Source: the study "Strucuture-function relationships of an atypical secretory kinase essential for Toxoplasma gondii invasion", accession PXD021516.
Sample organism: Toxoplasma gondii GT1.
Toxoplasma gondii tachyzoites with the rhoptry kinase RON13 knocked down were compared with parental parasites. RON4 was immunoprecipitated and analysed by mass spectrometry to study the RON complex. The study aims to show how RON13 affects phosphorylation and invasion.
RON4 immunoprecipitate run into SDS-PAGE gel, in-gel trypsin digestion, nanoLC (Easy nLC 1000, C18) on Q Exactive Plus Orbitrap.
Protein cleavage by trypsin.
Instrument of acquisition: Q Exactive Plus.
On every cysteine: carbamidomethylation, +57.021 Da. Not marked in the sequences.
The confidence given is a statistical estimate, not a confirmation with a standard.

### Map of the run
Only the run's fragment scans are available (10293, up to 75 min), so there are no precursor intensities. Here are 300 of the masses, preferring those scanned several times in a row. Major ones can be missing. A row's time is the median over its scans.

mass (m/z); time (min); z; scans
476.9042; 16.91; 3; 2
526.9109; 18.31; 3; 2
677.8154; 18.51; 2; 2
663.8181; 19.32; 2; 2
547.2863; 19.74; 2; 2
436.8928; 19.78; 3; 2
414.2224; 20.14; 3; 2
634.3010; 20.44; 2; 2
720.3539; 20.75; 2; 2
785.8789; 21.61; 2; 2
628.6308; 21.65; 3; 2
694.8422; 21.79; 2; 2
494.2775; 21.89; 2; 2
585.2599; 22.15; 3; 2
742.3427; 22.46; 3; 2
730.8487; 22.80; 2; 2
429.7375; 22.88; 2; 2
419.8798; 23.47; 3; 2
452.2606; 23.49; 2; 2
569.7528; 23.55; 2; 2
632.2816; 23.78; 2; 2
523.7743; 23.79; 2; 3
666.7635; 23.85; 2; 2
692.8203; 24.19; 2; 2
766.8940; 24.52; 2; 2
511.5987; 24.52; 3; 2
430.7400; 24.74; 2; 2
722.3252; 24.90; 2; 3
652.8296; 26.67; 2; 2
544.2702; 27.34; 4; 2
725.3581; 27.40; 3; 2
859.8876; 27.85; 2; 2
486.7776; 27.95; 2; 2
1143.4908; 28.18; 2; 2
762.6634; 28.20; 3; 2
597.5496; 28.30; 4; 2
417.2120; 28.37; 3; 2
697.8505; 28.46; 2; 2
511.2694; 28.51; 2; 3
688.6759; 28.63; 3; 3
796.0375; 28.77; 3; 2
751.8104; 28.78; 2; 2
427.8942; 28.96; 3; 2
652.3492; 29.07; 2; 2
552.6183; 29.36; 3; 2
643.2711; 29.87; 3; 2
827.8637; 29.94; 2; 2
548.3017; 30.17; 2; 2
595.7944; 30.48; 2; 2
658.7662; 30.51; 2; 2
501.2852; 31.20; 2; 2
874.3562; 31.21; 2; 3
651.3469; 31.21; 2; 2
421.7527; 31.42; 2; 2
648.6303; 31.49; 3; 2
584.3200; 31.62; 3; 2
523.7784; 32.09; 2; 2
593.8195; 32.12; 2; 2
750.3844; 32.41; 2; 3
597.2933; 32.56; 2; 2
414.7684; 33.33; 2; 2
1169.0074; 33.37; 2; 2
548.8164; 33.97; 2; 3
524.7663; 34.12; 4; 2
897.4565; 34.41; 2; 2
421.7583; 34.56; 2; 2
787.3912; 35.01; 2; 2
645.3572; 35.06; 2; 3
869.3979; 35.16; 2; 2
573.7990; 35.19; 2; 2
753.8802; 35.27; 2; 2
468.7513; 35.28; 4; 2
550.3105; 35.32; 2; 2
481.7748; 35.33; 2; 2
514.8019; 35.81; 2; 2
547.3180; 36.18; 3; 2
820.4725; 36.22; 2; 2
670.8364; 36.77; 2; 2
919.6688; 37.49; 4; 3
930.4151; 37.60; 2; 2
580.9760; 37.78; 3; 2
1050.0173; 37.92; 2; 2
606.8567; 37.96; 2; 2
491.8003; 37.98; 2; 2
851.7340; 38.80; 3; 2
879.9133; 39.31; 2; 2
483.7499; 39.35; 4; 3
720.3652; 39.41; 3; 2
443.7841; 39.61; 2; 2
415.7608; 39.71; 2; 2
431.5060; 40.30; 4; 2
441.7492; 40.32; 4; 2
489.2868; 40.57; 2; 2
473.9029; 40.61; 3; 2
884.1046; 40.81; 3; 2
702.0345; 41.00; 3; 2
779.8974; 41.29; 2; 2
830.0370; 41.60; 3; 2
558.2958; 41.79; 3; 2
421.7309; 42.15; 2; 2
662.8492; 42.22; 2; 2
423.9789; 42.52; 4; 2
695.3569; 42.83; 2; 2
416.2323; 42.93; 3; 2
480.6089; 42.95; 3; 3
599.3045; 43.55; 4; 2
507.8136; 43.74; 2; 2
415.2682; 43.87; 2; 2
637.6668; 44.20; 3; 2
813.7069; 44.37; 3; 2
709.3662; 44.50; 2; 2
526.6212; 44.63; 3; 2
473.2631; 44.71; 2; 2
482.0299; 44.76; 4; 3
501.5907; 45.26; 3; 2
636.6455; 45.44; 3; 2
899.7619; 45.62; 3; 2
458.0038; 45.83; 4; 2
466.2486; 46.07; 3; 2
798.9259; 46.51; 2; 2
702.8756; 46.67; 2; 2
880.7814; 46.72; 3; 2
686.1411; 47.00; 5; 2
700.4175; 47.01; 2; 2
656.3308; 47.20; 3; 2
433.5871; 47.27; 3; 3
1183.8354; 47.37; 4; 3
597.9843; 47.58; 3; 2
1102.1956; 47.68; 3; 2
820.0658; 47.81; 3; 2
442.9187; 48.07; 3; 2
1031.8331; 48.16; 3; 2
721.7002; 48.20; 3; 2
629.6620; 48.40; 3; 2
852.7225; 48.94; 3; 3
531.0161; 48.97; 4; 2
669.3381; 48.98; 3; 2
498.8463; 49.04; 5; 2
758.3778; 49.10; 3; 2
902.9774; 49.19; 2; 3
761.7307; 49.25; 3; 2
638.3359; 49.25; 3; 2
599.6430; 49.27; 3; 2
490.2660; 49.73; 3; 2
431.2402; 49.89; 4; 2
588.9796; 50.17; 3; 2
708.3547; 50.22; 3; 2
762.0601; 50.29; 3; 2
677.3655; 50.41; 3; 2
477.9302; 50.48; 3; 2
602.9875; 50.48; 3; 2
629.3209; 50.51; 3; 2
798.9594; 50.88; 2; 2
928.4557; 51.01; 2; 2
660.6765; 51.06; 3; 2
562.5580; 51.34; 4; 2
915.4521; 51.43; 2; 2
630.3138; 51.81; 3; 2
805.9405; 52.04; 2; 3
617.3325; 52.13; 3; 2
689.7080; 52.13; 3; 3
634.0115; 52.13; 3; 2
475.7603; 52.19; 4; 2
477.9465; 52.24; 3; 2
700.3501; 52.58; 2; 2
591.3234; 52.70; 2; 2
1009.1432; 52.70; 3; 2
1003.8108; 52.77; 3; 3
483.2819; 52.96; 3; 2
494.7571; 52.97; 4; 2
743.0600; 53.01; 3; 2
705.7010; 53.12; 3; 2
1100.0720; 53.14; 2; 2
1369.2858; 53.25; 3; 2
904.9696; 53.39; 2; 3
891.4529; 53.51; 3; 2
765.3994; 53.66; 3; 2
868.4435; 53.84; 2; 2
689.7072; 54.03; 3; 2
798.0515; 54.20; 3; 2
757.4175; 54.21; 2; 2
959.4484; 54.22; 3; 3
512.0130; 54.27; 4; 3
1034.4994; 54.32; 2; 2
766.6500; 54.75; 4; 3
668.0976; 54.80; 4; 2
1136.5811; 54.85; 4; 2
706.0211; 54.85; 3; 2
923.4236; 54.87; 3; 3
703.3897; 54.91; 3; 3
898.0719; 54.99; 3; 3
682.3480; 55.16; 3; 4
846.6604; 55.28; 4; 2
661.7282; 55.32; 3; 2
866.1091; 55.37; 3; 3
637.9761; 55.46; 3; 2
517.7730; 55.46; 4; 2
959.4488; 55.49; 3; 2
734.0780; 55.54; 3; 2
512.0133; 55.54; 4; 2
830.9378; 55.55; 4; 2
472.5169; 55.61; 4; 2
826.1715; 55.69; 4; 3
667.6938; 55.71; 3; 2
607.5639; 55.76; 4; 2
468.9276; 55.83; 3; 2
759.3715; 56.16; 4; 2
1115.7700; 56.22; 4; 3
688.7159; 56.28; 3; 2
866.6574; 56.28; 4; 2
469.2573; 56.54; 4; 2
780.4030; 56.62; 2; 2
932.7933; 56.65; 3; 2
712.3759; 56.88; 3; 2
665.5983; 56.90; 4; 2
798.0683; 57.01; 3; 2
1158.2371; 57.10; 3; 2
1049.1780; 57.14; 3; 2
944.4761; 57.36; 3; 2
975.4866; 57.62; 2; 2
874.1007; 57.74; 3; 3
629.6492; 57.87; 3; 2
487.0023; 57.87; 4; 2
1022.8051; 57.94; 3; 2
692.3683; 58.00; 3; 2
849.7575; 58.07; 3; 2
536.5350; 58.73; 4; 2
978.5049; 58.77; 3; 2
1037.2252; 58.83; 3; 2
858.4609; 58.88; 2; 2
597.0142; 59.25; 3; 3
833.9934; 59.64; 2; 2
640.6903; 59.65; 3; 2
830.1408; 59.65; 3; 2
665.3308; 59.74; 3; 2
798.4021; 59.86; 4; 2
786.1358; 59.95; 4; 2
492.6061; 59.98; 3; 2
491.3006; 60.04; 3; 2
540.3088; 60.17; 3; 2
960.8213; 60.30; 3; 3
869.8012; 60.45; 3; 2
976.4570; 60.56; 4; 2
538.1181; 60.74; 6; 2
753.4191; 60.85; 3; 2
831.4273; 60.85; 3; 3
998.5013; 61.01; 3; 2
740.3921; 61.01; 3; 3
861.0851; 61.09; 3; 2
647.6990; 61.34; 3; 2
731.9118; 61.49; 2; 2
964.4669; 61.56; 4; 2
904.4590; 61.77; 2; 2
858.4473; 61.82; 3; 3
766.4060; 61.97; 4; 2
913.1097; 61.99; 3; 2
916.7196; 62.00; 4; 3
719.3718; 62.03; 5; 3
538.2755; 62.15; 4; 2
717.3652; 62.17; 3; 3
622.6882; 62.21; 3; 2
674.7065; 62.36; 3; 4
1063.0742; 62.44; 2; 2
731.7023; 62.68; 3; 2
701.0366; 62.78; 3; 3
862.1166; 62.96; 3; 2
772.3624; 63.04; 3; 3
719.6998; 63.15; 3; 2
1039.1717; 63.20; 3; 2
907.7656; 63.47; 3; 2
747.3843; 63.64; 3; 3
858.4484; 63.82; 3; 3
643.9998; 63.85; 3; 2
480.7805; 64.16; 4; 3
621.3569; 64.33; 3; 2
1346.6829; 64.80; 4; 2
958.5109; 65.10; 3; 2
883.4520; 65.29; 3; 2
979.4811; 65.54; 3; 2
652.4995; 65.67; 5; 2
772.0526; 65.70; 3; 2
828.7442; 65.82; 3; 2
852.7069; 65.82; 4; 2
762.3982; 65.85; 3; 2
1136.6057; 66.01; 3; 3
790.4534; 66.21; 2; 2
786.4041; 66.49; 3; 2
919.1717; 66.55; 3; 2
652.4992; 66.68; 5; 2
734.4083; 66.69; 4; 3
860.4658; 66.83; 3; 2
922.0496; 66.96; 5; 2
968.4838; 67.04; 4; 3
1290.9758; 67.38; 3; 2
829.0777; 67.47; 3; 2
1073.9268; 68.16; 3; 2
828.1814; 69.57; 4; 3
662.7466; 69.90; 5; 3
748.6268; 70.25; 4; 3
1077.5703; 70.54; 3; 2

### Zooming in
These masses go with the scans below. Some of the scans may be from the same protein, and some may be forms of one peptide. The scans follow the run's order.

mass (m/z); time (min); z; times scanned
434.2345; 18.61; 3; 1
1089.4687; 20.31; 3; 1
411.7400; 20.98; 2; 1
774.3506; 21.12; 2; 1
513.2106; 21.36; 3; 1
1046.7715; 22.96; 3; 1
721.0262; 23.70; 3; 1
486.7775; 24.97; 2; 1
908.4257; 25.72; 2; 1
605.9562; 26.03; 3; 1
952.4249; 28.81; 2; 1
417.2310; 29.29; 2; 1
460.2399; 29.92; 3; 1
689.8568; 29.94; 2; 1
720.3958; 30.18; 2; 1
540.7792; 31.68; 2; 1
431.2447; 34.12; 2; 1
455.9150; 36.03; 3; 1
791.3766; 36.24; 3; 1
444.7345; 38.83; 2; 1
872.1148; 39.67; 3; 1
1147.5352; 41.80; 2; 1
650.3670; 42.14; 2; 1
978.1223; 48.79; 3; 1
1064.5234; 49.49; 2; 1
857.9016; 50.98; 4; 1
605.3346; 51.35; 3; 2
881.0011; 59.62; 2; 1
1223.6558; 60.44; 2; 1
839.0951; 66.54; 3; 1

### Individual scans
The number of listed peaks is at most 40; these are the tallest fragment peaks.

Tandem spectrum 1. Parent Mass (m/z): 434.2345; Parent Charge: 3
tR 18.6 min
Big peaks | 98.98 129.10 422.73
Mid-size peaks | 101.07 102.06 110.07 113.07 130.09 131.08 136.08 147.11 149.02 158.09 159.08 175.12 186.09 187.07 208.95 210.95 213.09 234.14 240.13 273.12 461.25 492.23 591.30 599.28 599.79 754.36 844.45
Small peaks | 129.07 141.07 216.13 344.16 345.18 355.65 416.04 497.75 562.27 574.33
Suggested sequence: ASNALPDAAASGKK
Confidence: highly likely
From: WD domain, G-beta repeat-containing protein (TGGT1_315140, S7UMA9)
Fragment annotation:
* 147.11 = y1
* 844.45 = y9
* 422.73 = y9++
* 159.08 = b2
* 273.12 = b3
* 344.16 = b4
* 129.10 = y1-H2O
* 130.09 = y1-NH3
* 141.07 = b2-H2O
* 131.08 = a2

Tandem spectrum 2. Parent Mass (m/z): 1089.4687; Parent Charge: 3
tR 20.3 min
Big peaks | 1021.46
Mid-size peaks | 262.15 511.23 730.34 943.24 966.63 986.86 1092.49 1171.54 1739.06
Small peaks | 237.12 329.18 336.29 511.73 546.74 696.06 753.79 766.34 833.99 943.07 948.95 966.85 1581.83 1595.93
Suggested sequence: KEAPNTNNSGGTPTGGGSDDDTTAPGTGSSGTDSR
Confidence: about even
From: SAG-related sequence SRS29A (TGGT1_233450, S7V3P1), if the peptide is right
Fragment annotation:
* 262.15 = y2
* 766.34 = y8
* 1021.46 = y11
* 511.23 = y11++
* 1092.49 = y12
* 546.74 = y12++
* 329.18 = b3
* 1171.54 = b12

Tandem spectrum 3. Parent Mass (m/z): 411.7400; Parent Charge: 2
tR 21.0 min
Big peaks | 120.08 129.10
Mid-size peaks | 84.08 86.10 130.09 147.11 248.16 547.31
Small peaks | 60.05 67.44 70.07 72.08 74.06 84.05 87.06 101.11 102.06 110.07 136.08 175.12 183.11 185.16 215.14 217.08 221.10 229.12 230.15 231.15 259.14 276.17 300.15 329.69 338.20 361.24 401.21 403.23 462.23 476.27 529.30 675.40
Suggested sequence: FKADLTK
Confidence: almost certain
From: Phosphoglycerate kinase (TGGT1_318230, S7VZ21)
Fragment annotation:
* 147.11 = y1
* 248.16 = y2
* 361.24 = y3
* 476.27 = y4
* 547.31 = y5
* 675.40 = y6
* 338.20 = y6++
* 276.17 = b2
* 462.23 = b4
* 129.10 = y1-H2O
* 130.09 = y1-NH3
* 230.15 = y2-H2O
* 529.30 = y5-H2O
* 329.69 = y6-NH3++
* 259.14 = b2-NH3
* 403.23 = parent-NH3++
* 215.14 = int(LT)
* 229.12 = int(DL)
* 300.15 = int(ADL)
* 74.06 = imm T
* 84.08 = imm K-NH3
* 86.10 = imm L/I
* 101.11 = imm K
* 120.08 = imm F

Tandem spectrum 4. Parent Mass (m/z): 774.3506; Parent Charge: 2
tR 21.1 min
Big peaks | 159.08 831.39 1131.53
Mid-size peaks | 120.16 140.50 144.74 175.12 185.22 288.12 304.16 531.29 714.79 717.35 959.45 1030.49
Suggested sequence: SAEETAQNGEGAVER
Confidence: almost certain
From: Cap-specific mRNA (nucleoside-2'-O-)-methyltransferase 2 (TGGT1_278500, S7UZR2)
Fragment annotation:
* 175.12 = y1
* 304.16 = y2
* 531.29 = y5
* 717.35 = y7
* 831.39 = y8
* 959.45 = y9
* 1030.49 = y10
* 1131.53 = y11
* 159.08 = b2
* 288.12 = b3

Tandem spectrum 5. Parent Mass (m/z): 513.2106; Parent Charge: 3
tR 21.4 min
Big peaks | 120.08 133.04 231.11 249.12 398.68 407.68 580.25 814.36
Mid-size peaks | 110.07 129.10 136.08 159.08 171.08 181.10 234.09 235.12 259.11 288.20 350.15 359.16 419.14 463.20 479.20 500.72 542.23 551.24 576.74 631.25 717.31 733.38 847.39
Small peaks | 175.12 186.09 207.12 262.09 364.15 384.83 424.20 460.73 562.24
Suggested sequence: EFCTGEPHTSCGR
Confidence: almost certain
From: SAG-related sequence SRS29A (TGGT1_233450, S7V3P1)
Fragment annotation:
* 175.12 = y1
* 479.20 = y4
* 580.25 = y5
* 717.31 = y6
* 359.16 = y6++
* 814.36 = y7
* 407.68 = y7++
* 500.72 = y9++
* 551.24 = y10++
* 631.25 = y11++
* 562.24 = y5-H2O
* 350.15 = y6-H2O++
* 398.68 = y7-H2O++
* 463.20 = y8-H2O++
* 542.23 = y10-H2O++
* 259.11 = b2-H2O
* 419.14 = b3-H2O
* 249.12 = a2
* 159.08 = int(TG)
* 207.12 = int(PH-CO)
* 234.09 = int(CT-CO)
* 235.12 = int(PH)
* 262.09 = int(CT)
* 110.07 = imm H
* 120.08 = imm F
* 133.04 = imm C(cam)

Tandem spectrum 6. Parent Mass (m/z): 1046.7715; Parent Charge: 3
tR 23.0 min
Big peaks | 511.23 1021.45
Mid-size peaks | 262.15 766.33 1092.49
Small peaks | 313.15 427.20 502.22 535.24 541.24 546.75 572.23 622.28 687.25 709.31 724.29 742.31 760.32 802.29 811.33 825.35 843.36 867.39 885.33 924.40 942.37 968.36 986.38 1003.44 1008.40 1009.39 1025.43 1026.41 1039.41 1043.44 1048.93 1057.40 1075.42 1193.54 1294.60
Suggested sequence: EAPNTNNSGGTPTGGGSDDDTTAPGTGSSGTDSR
Confidence: highly likely
From: SAG-related sequence SRS29A (TGGT1_233450, S7V3P1)
Fragment annotation:
* 262.15 = y2
* 535.24 = y5
* 622.28 = y6
* 709.31 = y7
* 766.33 = y8
* 867.39 = y9
* 924.40 = y10
* 1021.45 = y11
* 511.23 = y11++
* 1092.49 = y12
* 546.75 = y12++
* 1193.54 = y13
* 1294.60 = y14
* 1043.44 = b11
* 1003.44 = y11-H2O
* 502.22 = y11-H2O++
* 724.29 = b7-NH3
* 1025.43 = b11-H2O
* 1026.41 = b11-NH3
* 313.15 = int(PNT)
* 427.20 = int(PNTN)
* 541.24 = int(PNTNN)

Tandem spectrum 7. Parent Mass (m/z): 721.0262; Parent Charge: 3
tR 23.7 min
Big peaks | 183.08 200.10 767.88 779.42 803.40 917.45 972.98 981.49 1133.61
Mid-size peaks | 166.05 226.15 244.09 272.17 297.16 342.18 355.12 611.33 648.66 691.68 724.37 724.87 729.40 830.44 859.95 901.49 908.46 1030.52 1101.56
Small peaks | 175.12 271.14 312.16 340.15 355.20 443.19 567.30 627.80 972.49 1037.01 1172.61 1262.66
Suggested sequence: AQQDIASGQEPKEPAPQNPR
Confidence: almost certain
From: Uncharacterized protein (TGGT1_294340, S7VR47)
Fragment annotation:
* 175.12 = y1
* 272.17 = y2
* 611.33 = y5
* 779.42 = y7
* 908.46 = y8
* 1133.61 = y10
* 567.30 = y10++
* 1262.66 = y11
* 724.37 = y13++
* 767.88 = y14++
* 803.40 = y15++
* 859.95 = y16++
* 917.45 = y17++
* 981.49 = y18++
* 200.10 = b2
* 443.19 = b4
* 972.49 = y18-H2O++
* 972.98 = y18-NH3++
* 1037.01 = y19-NH3++
* 183.08 = b2-NH3
* 226.15 = int(PK)
* 244.09 = int(QD)
* 297.16 = int(APQ)
* 355.20 = int(EPK)
* 724.87 = y13++ 13C
Apparently also in the isolation window: AGAAAAEATQQGLQR, charge 2, m/z 721.87; its peaks: b4 271.14, b5 342.18, y6 729.40, y8 901.49, y9 1030.52, y10 1101.56, y11 1172.61

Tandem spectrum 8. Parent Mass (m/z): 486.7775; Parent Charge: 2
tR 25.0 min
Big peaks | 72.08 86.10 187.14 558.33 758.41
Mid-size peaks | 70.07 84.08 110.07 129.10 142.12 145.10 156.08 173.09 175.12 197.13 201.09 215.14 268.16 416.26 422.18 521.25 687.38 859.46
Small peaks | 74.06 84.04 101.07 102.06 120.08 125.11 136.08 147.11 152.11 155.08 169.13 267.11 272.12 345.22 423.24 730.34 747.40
Suggested sequence: LTAEAAAAVR
Confidence: almost certain
From: Putative membrane protein (TGGT1_310000, S7UTA7)
Fragment annotation:
* 175.12 = y1
* 345.22 = y3
* 416.26 = y4
* 558.33 = y6
* 687.38 = y7
* 758.41 = y8
* 859.46 = y9
* 215.14 = b2
* 197.13 = b2-H2O
* 268.16 = b3-H2O
* 187.14 = a2
* 145.10 = int(TA-CO)
* 155.08 = int(TA-H2O)
* 173.09 = int(TA)
* 201.09 = int(AE)
* 272.12 = int(AEA)
* 72.08 = imm V
* 74.06 = imm T
* 84.04 = imm E-H2O
* 86.10 = imm L/I
* 102.06 = imm E

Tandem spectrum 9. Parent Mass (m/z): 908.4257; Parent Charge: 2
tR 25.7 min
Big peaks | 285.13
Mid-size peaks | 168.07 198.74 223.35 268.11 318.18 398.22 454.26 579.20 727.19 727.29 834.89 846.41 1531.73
Suggested sequence: FHIEEEGKGVDEQGNK
Confidence: highly likely
From: Phosphoglycerate kinase (TGGT1_318230, S7VZ21)
Fragment annotation:
* 318.18 = y3
* 846.41 = y8
* 1531.73 = y14
* 834.89 = y15++
* 285.13 = b2
* 398.22 = b3

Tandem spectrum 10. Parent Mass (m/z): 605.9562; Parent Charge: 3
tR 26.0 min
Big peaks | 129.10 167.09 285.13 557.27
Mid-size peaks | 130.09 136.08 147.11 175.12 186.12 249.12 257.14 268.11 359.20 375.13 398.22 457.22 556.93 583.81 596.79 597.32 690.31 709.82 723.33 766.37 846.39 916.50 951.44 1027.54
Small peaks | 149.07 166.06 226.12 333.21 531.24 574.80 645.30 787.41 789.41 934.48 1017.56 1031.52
Suggested sequence: FHIEEEGKGVDEQGNK
Confidence: highly likely
From: Phosphoglycerate kinase (TGGT1_318230, S7VZ21)
Fragment annotation:
* 147.11 = y1
* 690.31 = y6
* 846.39 = y8
* 1031.52 = y10
* 645.30 = y12++
* 709.82 = y13++
* 766.37 = y14++
* 556.93 = y15+++
* 285.13 = b2
* 398.22 = b3
* 129.10 = y1-H2O
* 130.09 = y1-NH3
* 557.27 = y5-H2O
* 257.14 = a2

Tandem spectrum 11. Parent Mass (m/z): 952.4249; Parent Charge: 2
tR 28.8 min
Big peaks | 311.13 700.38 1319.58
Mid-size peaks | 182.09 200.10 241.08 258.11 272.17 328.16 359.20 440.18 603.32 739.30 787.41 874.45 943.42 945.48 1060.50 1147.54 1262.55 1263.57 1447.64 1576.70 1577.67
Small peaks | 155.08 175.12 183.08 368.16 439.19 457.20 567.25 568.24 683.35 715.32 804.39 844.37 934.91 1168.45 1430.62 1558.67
Suggested sequence: QAQEQGDSDASSPPFSPR
Confidence: almost certain
From: Putative membrane protein (TGGT1_310000, S7UTA7)
Fragment annotation:
* 175.12 = y1
* 272.17 = y2
* 359.20 = y3
* 603.32 = y5
* 700.38 = y6
* 787.41 = y7
* 874.45 = y8
* 945.48 = y9
* 1060.50 = y10
* 1147.54 = y11
* 1262.55 = y12
* 1319.58 = y13
* 1447.64 = y14
* 200.10 = b2
* 328.16 = b3
* 457.20 = b4
* 683.35 = y6-NH3
* 1430.62 = y14-NH3
* 715.32 = y14-H2O++
* 1558.67 = y15-H2O
* 182.09 = b2-H2O
* 183.08 = b2-NH3
* 311.13 = b3-NH3
* 439.19 = b4-H2O
* 440.18 = b4-NH3
* 567.25 = b5-H2O
* 568.24 = b5-NH3
* 739.30 = b7-H2O
* 943.42 = parent-H2O++
* 258.11 = int(QE)

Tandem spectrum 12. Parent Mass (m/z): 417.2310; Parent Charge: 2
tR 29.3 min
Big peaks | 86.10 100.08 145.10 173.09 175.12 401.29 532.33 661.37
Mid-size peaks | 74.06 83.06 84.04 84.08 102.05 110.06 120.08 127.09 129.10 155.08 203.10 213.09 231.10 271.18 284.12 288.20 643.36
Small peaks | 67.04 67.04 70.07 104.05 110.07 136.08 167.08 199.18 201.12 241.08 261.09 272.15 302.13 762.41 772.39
Suggested sequence: ATEMILR
Confidence: almost certain
From: Phosphoglycerate kinase (TGGT1_318230, S7VZ21)
Fragment annotation:
* 175.12 = y1
* 288.20 = y2
* 401.29 = y3
* 532.33 = y4
* 661.37 = y5
* 762.41 = y6
* 173.09 = b2
* 302.13 = b3
* 271.18 = y2-NH3
* 643.36 = y5-H2O
* 155.08 = b2-H2O
* 284.12 = b3-H2O
* 145.10 = a2
* 203.10 = int(TE-CO)
* 213.09 = int(TE-H2O)
* 231.10 = int(TE)
* 261.09 = int(EM)
* 74.06 = imm T
* 84.04 = imm E-H2O
* 86.10 = imm L/I
* 102.05 = imm E
* 104.05 = imm M

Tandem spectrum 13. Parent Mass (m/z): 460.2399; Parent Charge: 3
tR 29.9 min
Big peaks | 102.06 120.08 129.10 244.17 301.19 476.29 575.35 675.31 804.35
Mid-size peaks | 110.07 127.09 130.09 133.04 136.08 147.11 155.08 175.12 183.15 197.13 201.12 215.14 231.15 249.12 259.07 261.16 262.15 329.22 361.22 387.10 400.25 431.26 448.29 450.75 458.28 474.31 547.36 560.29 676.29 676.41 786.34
Suggested sequence: KVTFVEDCVGPK
Confidence: almost certain
From: Phosphoglycerate kinase (TGGT1_318230, S7VZ21)
Fragment annotation:
* 147.11 = y1
* 244.17 = y2
* 301.19 = y3
* 400.25 = y4
* 560.29 = y5
* 675.31 = y6
* 804.35 = y7
* 329.22 = b3
* 476.29 = b4
* 575.35 = b5
* 129.10 = y1-H2O
* 130.09 = y1-NH3
* 786.34 = y7-H2O
* 458.28 = b4-H2O
* 448.29 = a4
* 547.36 = a5
* 127.09 = int(GP-CO)
* 155.08 = int(GP)
* 201.12 = int(VT)
* 249.12 = int(TF)
* 102.06 = imm E
* 120.08 = imm F
* 133.04 = imm C(cam)

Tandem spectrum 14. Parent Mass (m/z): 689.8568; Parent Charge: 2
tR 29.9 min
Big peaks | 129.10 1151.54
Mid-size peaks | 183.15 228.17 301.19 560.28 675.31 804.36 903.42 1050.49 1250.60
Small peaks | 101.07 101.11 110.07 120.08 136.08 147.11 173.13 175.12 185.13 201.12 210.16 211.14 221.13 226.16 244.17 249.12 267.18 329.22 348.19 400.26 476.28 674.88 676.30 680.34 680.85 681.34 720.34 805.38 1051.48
Same neutral mass as scan 13, at another charge and at about the same time. The peaks in common include that scan's b4, y1, y2, y3, y4, y5, y6 and y7.
Suggested sequence: KVTFVEDCVGPK
Confidence: almost certain
From: Phosphoglycerate kinase (TGGT1_318230, S7VZ21)
Fragment annotation:
* 147.11 = y1
* 244.17 = y2
* 301.19 = y3
* 400.26 = y4
* 560.28 = y5
* 675.31 = y6
* 804.36 = y7
* 903.42 = y8
* 1050.49 = y9
* 1151.54 = y10
* 1250.60 = y11
* 228.17 = b2
* 329.22 = b3
* 476.28 = b4
* 129.10 = y1-H2O
* 226.16 = y2-H2O
* 210.16 = b2-H2O
* 211.14 = b2-NH3
* 101.11 = a1
* 680.85 = parent-H2O++
* 681.34 = parent-NH3++
* 173.13 = int(VT-CO)
* 201.12 = int(VT)
* 221.13 = int(TF-CO)
* 249.12 = int(TF)
* 348.19 = int(VTF)
* 120.08 = imm F

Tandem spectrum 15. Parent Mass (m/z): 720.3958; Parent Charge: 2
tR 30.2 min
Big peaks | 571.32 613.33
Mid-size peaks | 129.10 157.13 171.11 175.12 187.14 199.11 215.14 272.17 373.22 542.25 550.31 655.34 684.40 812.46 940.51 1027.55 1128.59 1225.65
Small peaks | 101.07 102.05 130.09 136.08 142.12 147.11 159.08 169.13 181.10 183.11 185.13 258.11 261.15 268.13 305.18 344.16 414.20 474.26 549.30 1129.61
Suggested sequence: LTPTSQQLPTPTR
Confidence: almost certain
From: Putative membrane protein (TGGT1_310000, S7UTA7)
Fragment annotation:
* 175.12 = y1
* 373.22 = y3
* 474.26 = y4
* 571.32 = y5
* 684.40 = y6
* 812.46 = y7
* 1027.55 = y9
* 1225.65 = y11
* 613.33 = y11++
* 215.14 = b2
* 655.34 = y12-NH3++
* 187.14 = a2
* 171.11 = int(TP-CO)
* 181.10 = int(TP-H2O)
* 199.11 = int(TP)
* 344.16 = int(SQQ)
* 414.20 = int(PTSQ)
* 101.07 = imm Q

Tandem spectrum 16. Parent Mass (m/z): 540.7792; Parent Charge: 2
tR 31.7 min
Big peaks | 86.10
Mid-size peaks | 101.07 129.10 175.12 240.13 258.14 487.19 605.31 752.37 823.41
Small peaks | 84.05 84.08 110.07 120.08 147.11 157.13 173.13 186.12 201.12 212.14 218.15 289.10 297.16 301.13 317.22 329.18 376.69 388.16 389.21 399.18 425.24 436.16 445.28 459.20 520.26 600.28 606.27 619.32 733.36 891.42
Suggested sequence: GSIAFCGAVAK
Confidence: almost certain
From: Phosphoglycerate kinase (TGGT1_318230, S7VZ21)
Fragment annotation:
* 147.11 = y1
* 218.15 = y2
* 317.22 = y3
* 445.28 = y5
* 605.31 = y6
* 752.37 = y7
* 376.69 = y7++
* 823.41 = y8
* 258.14 = b3
* 329.18 = b4
* 129.10 = y1-H2O
* 201.12 = y2-NH3
* 240.13 = b3-H2O
* 289.10 = int(CGA)
* 388.16 = int(CGAV)
* 436.16 = int(AFCG)
* 84.08 = imm K-NH3
* 86.10 = imm L/I
* 120.08 = imm F
Apparently also in the isolation window: HYGEIQSANVMVDR, charge 3, m/z 540.26; its peaks: y1 175.12, b2 301.13, y3 389.21, b4 487.19, y4 520.26, b5 600.28, y5 619.32, y6 733.36

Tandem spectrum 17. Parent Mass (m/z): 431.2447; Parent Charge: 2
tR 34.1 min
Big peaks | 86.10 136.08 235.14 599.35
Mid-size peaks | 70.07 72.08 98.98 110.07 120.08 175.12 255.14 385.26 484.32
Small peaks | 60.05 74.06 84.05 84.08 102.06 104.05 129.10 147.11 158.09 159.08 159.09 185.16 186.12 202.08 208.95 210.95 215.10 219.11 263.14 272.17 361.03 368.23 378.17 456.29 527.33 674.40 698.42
Suggested sequence: YVDVLPR
Confidence: almost certain
From: SAG-related sequence SRS29A (TGGT1_233450, S7V3P1)
Fragment annotation:
* 175.12 = y1
* 272.17 = y2
* 385.26 = y3
* 484.32 = y4
* 599.35 = y5
* 698.42 = y6
* 263.14 = b2
* 378.17 = b3
* 158.09 = y1-NH3
* 255.14 = y2-NH3
* 368.23 = y3-NH3
* 235.14 = a2
* 215.10 = int(VD)
* 70.07 = imm P
* 72.08 = imm V
* 86.10 = imm L/I
* 136.08 = imm Y

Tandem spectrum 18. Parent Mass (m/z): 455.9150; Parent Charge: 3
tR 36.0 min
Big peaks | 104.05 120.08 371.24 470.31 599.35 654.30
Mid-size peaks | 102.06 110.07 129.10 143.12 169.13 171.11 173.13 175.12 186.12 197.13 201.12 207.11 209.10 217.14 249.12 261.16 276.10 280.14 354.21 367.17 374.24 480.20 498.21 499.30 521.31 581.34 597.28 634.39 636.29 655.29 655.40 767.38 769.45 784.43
Suggested sequence: AHASMVGIEVPVR
Confidence: almost certain
From: Phosphoglycerate kinase (TGGT1_318230, S7VZ21)
Fragment annotation:
* 175.12 = y1
* 371.24 = y3
* 186.12 = y3++
* 470.31 = y4
* 599.35 = y5
* 769.45 = y7
* 209.10 = b2
* 280.14 = b3
* 367.17 = b4
* 498.21 = b5
* 597.28 = b6
* 654.30 = b7
* 767.38 = b8
* 354.21 = y3-NH3
* 581.34 = y5-H2O
* 480.20 = b5-H2O
* 636.29 = b7-H2O
* 143.12 = int(GI-CO)
* 169.13 = int(VP-CO)
* 171.11 = int(GI)
* 197.13 = int(VP)
* 102.06 = imm E
* 104.05 = imm M
* 110.07 = imm H

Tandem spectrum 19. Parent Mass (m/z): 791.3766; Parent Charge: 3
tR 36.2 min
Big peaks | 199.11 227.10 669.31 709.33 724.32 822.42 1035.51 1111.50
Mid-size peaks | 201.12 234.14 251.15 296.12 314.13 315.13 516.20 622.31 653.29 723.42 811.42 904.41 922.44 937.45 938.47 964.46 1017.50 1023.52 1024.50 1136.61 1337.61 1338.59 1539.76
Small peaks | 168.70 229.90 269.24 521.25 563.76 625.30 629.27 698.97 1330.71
Suggested sequence: SDLEAHAPTLPESSDLSTASESK
Confidence: almost certain
From: Transmembrane protein (TGGT1_216060, A0A125YJI4)
Fragment annotation:
* 234.14 = y2
* 521.25 = y5
* 622.31 = y6
* 709.33 = y7
* 822.42 = y8
* 937.45 = y9
* 1111.50 = y11
* 1337.61 = y13
* 669.31 = y13++
* 964.46 = y19++
* 653.29 = b6
* 724.32 = b7
* 1035.51 = b10
* 904.41 = b9-H2O
* 1017.50 = b10-H2O
* 199.11 = int(PT)
* 201.12 = int(LS)
* 227.10 = int(PE)
* 296.12 = int(PES-H2O)
* 314.13 = int(PES)
* 516.20 = int(PESSD)
* 629.27 = int(PESSDL)

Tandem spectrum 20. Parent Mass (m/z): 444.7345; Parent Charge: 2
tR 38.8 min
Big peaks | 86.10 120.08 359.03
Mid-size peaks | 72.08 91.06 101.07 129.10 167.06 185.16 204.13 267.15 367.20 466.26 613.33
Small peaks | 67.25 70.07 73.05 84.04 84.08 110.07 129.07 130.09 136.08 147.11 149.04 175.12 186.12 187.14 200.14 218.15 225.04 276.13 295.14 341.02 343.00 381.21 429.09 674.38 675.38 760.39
Suggested sequence: GAFFVYGK
Confidence: almost certain
From: Putative membrane protein (TGGT1_310000, S7UTA7)
Fragment annotation:
* 147.11 = y1
* 204.13 = y2
* 367.20 = y3
* 466.26 = y4
* 613.33 = y5
* 129.07 = b2
* 276.13 = b3
* 129.10 = y1-H2O
* 130.09 = y1-NH3
* 186.12 = y2-H2O
* 101.07 = a2
* 267.15 = int(FF-CO)
* 295.14 = int(FF)
* 72.08 = imm V
* 84.08 = imm K-NH3
* 120.08 = imm F
* 136.08 = imm Y

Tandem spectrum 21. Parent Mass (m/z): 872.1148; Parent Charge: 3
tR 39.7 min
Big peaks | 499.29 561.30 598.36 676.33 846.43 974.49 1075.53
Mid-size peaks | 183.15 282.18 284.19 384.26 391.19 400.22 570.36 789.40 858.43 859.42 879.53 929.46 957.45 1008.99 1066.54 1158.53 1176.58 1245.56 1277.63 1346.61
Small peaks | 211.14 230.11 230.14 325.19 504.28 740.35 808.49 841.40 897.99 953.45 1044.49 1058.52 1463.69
Suggested sequence: VQGTLEDRERYHSLFEALHSAR
Confidence: less likely
Could also be: RATTLNHQHFPPSPAPSAAAGLESR selected as M+1, less likely
Different peptides fit this precursor.
From: Cap-specific mRNA (nucleoside-2'-O-)-methyltransferase 2 (TGGT1_278500, S7UZR2), if the peptide is right
Fragment annotation for the leading candidate:
* 858.43 = y14++
* 1058.52 = y17++
* 499.29 = b5
* 1176.58 = b20-NH3++

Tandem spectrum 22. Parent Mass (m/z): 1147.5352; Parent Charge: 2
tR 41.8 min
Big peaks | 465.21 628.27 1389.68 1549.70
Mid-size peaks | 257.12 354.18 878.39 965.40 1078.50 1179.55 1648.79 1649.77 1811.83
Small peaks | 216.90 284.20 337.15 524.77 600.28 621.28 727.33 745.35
Suggested sequence: EPAGQYVCPLTLSGEASETER
Confidence: highly likely
From: Putative membrane protein (TGGT1_310000, S7UTA7)
Fragment annotation:
* 621.28 = y5
* 878.39 = y8
* 965.40 = y9
* 1078.50 = y10
* 1179.55 = y11
* 1389.68 = y13
* 1549.70 = y14
* 1648.79 = y15
* 1811.83 = y16
* 745.35 = b7
* 337.15 = b4-H2O
* 465.21 = b5-H2O
* 628.27 = b6-H2O
* 727.33 = b7-H2O
* 257.12 = int(AGQ)
* 354.18 = int(PAGQ)

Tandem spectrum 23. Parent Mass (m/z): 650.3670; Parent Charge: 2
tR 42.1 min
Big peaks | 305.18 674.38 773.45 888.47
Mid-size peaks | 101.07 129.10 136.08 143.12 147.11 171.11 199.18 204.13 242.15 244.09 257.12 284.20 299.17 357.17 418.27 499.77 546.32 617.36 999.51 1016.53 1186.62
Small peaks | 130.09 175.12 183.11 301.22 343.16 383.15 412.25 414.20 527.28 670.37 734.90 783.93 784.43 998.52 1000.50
Suggested sequence: LGIQDVGAQLTGK
Confidence: almost certain
From: Phosphoglycerate kinase (TGGT1_318230, S7VZ21)
Fragment annotation:
* 147.11 = y1
* 204.13 = y2
* 305.18 = y3
* 418.27 = y4
* 546.32 = y5
* 617.36 = y6
* 674.38 = y7
* 773.45 = y8
* 888.47 = y9
* 1016.53 = y10
* 171.11 = b2
* 284.20 = b3
* 412.25 = b4
* 527.28 = b5
* 129.10 = y1-H2O
* 130.09 = y1-NH3
* 998.52 = y10-H2O
* 999.51 = y10-NH3
* 499.77 = y10-H2O++
* 143.12 = a2
* 242.15 = int(IQ)
* 244.09 = int(QD)
* 257.12 = int(GAQ)
* 299.17 = int(GIQ)
* 343.16 = int(QDV)
* 357.17 = int(IQD)
* 414.20 = int(GIQD)
* 101.07 = imm Q

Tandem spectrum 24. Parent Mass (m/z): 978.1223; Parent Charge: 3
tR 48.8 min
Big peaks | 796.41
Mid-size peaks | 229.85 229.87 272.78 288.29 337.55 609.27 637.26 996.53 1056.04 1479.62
Suggested sequence: YTDAWWNGDPSTAEGATLTVPNGHFPK
Confidence: about even
From: SAG-related sequence SRS29A (TGGT1_233450, S7V3P1), if the peptide is right
Fragment annotation:
* 796.41 = y7
* 996.53 = y9
* 637.26 = b5
* 609.27 = a5

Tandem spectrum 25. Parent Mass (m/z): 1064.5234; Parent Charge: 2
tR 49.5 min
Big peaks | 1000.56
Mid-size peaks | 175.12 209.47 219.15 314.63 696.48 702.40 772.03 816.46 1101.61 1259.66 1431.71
Suggested sequence: VFTDFSGDSATPSPGVFLQR
Confidence: highly likely
From: WD domain, G-beta repeat-containing protein (TGGT1_315140, S7UMA9)
Fragment annotation:
* 175.12 = y1
* 816.46 = y7
* 1000.56 = y9
* 1101.61 = y10
* 1259.66 = y12
* 1431.71 = y14
* 702.40 = y6-NH3
* 219.15 = a2

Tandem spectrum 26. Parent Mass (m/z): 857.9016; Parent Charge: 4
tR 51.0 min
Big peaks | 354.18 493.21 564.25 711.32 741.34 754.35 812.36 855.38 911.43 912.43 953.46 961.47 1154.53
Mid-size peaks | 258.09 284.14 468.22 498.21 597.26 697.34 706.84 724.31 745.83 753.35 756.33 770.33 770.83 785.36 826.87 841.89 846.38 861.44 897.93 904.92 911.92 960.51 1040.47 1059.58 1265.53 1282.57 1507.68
Suggested sequence: VTCHPEKGDVDDWIGLVPQQNEVTFACEGK
Confidence: almost certain
From: SAG-related sequence SRS29A (TGGT1_233450, S7V3P1)
Fragment annotation:
* 493.21 = y4
* 564.25 = y5
* 711.32 = y6
* 812.36 = y7
* 911.43 = y8
* 1040.47 = y9
* 1154.53 = y10
* 1282.57 = y11
* 1507.68 = y13
* 754.35 = y13++
* 498.21 = b4
* 724.31 = b6
* 770.33 = b13++
* 826.87 = b14++
* 855.38 = b15++
* 911.92 = b16++
* 961.47 = b17++
* 1265.53 = y11-NH3
* 745.83 = y13-NH3++
* 846.38 = b15-H2O++
* 354.18 = int(PQQ)
* 468.22 = int(PQQN)
* 597.26 = int(PQQNE)
* 912.43 = b16++ 13C

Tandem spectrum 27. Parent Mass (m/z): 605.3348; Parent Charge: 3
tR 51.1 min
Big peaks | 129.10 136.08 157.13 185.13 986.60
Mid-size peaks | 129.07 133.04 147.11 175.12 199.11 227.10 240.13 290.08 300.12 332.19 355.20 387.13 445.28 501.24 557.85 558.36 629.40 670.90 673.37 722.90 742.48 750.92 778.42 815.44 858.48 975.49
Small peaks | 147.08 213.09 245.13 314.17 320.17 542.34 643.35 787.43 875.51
Suggested sequence: ALECPEKPFLAILGGAK
Confidence: almost certain
From: Phosphoglycerate kinase (TGGT1_318230, S7VZ21)
Fragment annotation:
* 147.11 = y1
* 332.19 = y4
* 445.28 = y5
* 558.36 = y6
* 629.40 = y7
* 742.48 = y8
* 986.60 = y10
* 557.85 = y11++
* 670.90 = y13++
* 750.92 = y14++
* 815.44 = y15++
* 185.13 = b2
* 314.17 = b3
* 129.10 = y1-H2O
* 157.13 = a2
* 129.07 = int(GA)
* 199.11 = int(PE-CO)
* 227.10 = int(PE)
* 245.13 = int(PF)
* 290.08 = int(EC)
* 355.20 = int(PEK)
* 387.13 = int(ECP)
* 542.34 = int(PFLAI)
* 133.04 = imm C(cam)

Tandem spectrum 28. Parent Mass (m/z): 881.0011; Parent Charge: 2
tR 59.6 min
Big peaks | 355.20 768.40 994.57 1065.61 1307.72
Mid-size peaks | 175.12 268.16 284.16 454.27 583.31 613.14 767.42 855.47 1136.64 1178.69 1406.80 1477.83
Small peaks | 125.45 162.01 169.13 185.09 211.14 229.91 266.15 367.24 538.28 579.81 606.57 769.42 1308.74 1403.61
Suggested sequence: SPVAVELALLPYAYVR
Confidence: almost certain
From: Putative membrane protein (TGGT1_310000, S7UTA7)
Fragment annotation:
* 175.12 = y1
* 768.40 = y6
* 994.57 = y8
* 1065.61 = y9
* 1178.69 = y10
* 1307.72 = y11
* 1406.80 = y12
* 1477.83 = y13
* 185.09 = b2
* 284.16 = b3
* 355.20 = b4
* 454.27 = b5
* 583.31 = b6
* 767.42 = b8
* 266.15 = b3-H2O
* 211.14 = int(LP)
* 268.16 = int(PVA)

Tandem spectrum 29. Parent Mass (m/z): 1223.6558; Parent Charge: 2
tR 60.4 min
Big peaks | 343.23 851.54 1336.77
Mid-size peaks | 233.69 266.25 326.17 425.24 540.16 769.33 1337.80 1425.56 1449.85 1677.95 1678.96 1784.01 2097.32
Suggested sequence: GDGDPLDVVEIGSEVLPVGGVVPVK
Confidence: about even
From: inorganic diphosphatase (TGGT1_283830, S7W2U3), if the peptide is right
Fragment annotation:
* 343.23 = y3
* 851.54 = y9
* 1336.77 = y14
* 1449.85 = y15
* 1677.95 = y17
* 769.33 = b8
* 326.17 = int(DPL)
* 1678.96 = y17 13C

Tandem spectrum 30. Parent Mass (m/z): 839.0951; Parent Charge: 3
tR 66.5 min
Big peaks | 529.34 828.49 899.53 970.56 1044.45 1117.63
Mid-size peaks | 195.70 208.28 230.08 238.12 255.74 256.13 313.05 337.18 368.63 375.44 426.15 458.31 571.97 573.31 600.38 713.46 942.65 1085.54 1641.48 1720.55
Suggested sequence: EGEQTDADVVPASVFAADLAALGLR
Confidence: highly likely
From: RRM domain-containing protein (TGGT1_310570, S7UT45)
Fragment annotation:
* 458.31 = y4
* 529.34 = y5
* 600.38 = y6
* 713.46 = y7
* 828.49 = y8
* 899.53 = y9
* 970.56 = y10
* 1117.63 = y11
* 1044.45 = b10
* 426.15 = b4-H2O

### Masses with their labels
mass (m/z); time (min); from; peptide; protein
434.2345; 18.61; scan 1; ASNALPDAAASGKK; WD domain, G-beta repeat-containing protein (S7UMA9)
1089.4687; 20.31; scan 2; KEAPNTNNSGGTPTGGGSDDDTTAPGTGSSGTDSR (uncertain); SAG-related sequence SRS29A (S7V3P1), if the peptide is right
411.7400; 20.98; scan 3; FKADLTK; Phosphoglycerate kinase (S7VZ21)
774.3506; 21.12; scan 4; SAEETAQNGEGAVER; Cap-specific mRNA (nucleoside-2'-O-)-methyltransferase 2 (S7UZR2)
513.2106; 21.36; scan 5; EFCTGEPHTSCGR; SAG-related sequence SRS29A (S7V3P1)
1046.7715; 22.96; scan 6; EAPNTNNSGGTPTGGGSDDDTTAPGTGSSGTDSR; SAG-related sequence SRS29A (S7V3P1)
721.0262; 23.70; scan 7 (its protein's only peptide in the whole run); AQQDIASGQEPKEPAPQNPR; Uncharacterized protein (S7VR47) (rests on one peptide)
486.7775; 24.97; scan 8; LTAEAAAAVR; Putative membrane protein (S7UTA7)
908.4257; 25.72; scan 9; FHIEEEGKGVDEQGNK; Phosphoglycerate kinase (S7VZ21)
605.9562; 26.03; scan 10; FHIEEEGKGVDEQGNK; Phosphoglycerate kinase (S7VZ21)
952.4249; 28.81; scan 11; QAQEQGDSDASSPPFSPR; Putative membrane protein (S7UTA7)
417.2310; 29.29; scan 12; ATEMILR; Phosphoglycerate kinase (S7VZ21)
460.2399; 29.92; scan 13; KVTFVEDCVGPK; Phosphoglycerate kinase (S7VZ21)
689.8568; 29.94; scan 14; KVTFVEDCVGPK; Phosphoglycerate kinase (S7VZ21)
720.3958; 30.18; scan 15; LTPTSQQLPTPTR; Putative membrane protein (S7UTA7)
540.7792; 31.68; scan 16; GSIAFCGAVAK; Phosphoglycerate kinase (S7VZ21)
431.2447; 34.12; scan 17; YVDVLPR; SAG-related sequence SRS29A (S7V3P1)
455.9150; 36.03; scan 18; AHASMVGIEVPVR; Phosphoglycerate kinase (S7VZ21)
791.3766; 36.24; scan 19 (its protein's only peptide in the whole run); SDLEAHAPTLPESSDLSTASESK; Transmembrane protein (A0A125YJI4) (rests on one peptide)
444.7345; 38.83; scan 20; GAFFVYGK; Putative membrane protein (S7UTA7)
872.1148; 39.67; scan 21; VQGTLEDRERYHSLFEALHSAR (only a guess); Cap-specific mRNA (nucleoside-2'-O-)-methyltransferase 2 (S7UZR2), if the peptide is right
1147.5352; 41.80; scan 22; EPAGQYVCPLTLSGEASETER; Putative membrane protein (S7UTA7)
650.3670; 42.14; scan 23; LGIQDVGAQLTGK; Phosphoglycerate kinase (S7VZ21)
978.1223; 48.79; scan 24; YTDAWWNGDPSTAEGATLTVPNGHFPK (uncertain); SAG-related sequence SRS29A (S7V3P1), if the peptide is right
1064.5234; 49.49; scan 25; VFTDFSGDSATPSPGVFLQR; WD domain, G-beta repeat-containing protein (S7UMA9)
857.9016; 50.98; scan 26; VTCHPEKGDVDDWIGLVPQQNEVTFACEGK; SAG-related sequence SRS29A (S7V3P1)
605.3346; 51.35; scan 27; ALECPEKPFLAILGGAK; Phosphoglycerate kinase (S7VZ21)
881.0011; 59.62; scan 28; SPVAVELALLPYAYVR; Putative membrane protein (S7UTA7)
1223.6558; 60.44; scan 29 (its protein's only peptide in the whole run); GDGDPLDVVEIGSEVLPVGGVVPVK (uncertain); inorganic diphosphatase (S7W2U3), if the peptide is right (rests on one peptide)
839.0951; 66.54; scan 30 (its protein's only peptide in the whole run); EGEQTDADVVPASVFAADLAALGLR; RRM domain-containing protein (S7UT45) (rests on one peptide)

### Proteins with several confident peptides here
- Scans 1 and 25: 2 peptides of WD domain, G-beta repeat-containing protein (TGGT1_315140, S7UMA9). These scans cover residues 449-462 and 1350-1369 of its 1462 residues.
- Scans 3, 9, 10, 12, 13, 14, 16, 18, 23 and 27: 8 peptides of Phosphoglycerate kinase (TGGT1_318230, S7VZ21). These scans cover residues 6-18, 92-103, 124-139, 150-156, 172-184, 200-216, 324-330 and 351-361 of its 417 residues.
- Scans 5, 6, 17 and 26: 4 peptides of SAG-related sequence SRS29A (TGGT1_233450, S7V3P1). These scans cover residues 63-92, 232-244, 247-253 and 334-367 of its 420 residues. Scans 2 and 24 may belong here too.
- Scans 8, 11, 15, 20, 22 and 28: 6 peptides of Putative membrane protein (TGGT1_310000, S7UTA7). These scans cover residues 103-110, 141-184, 267-287 and 664-676 of its 719 residues.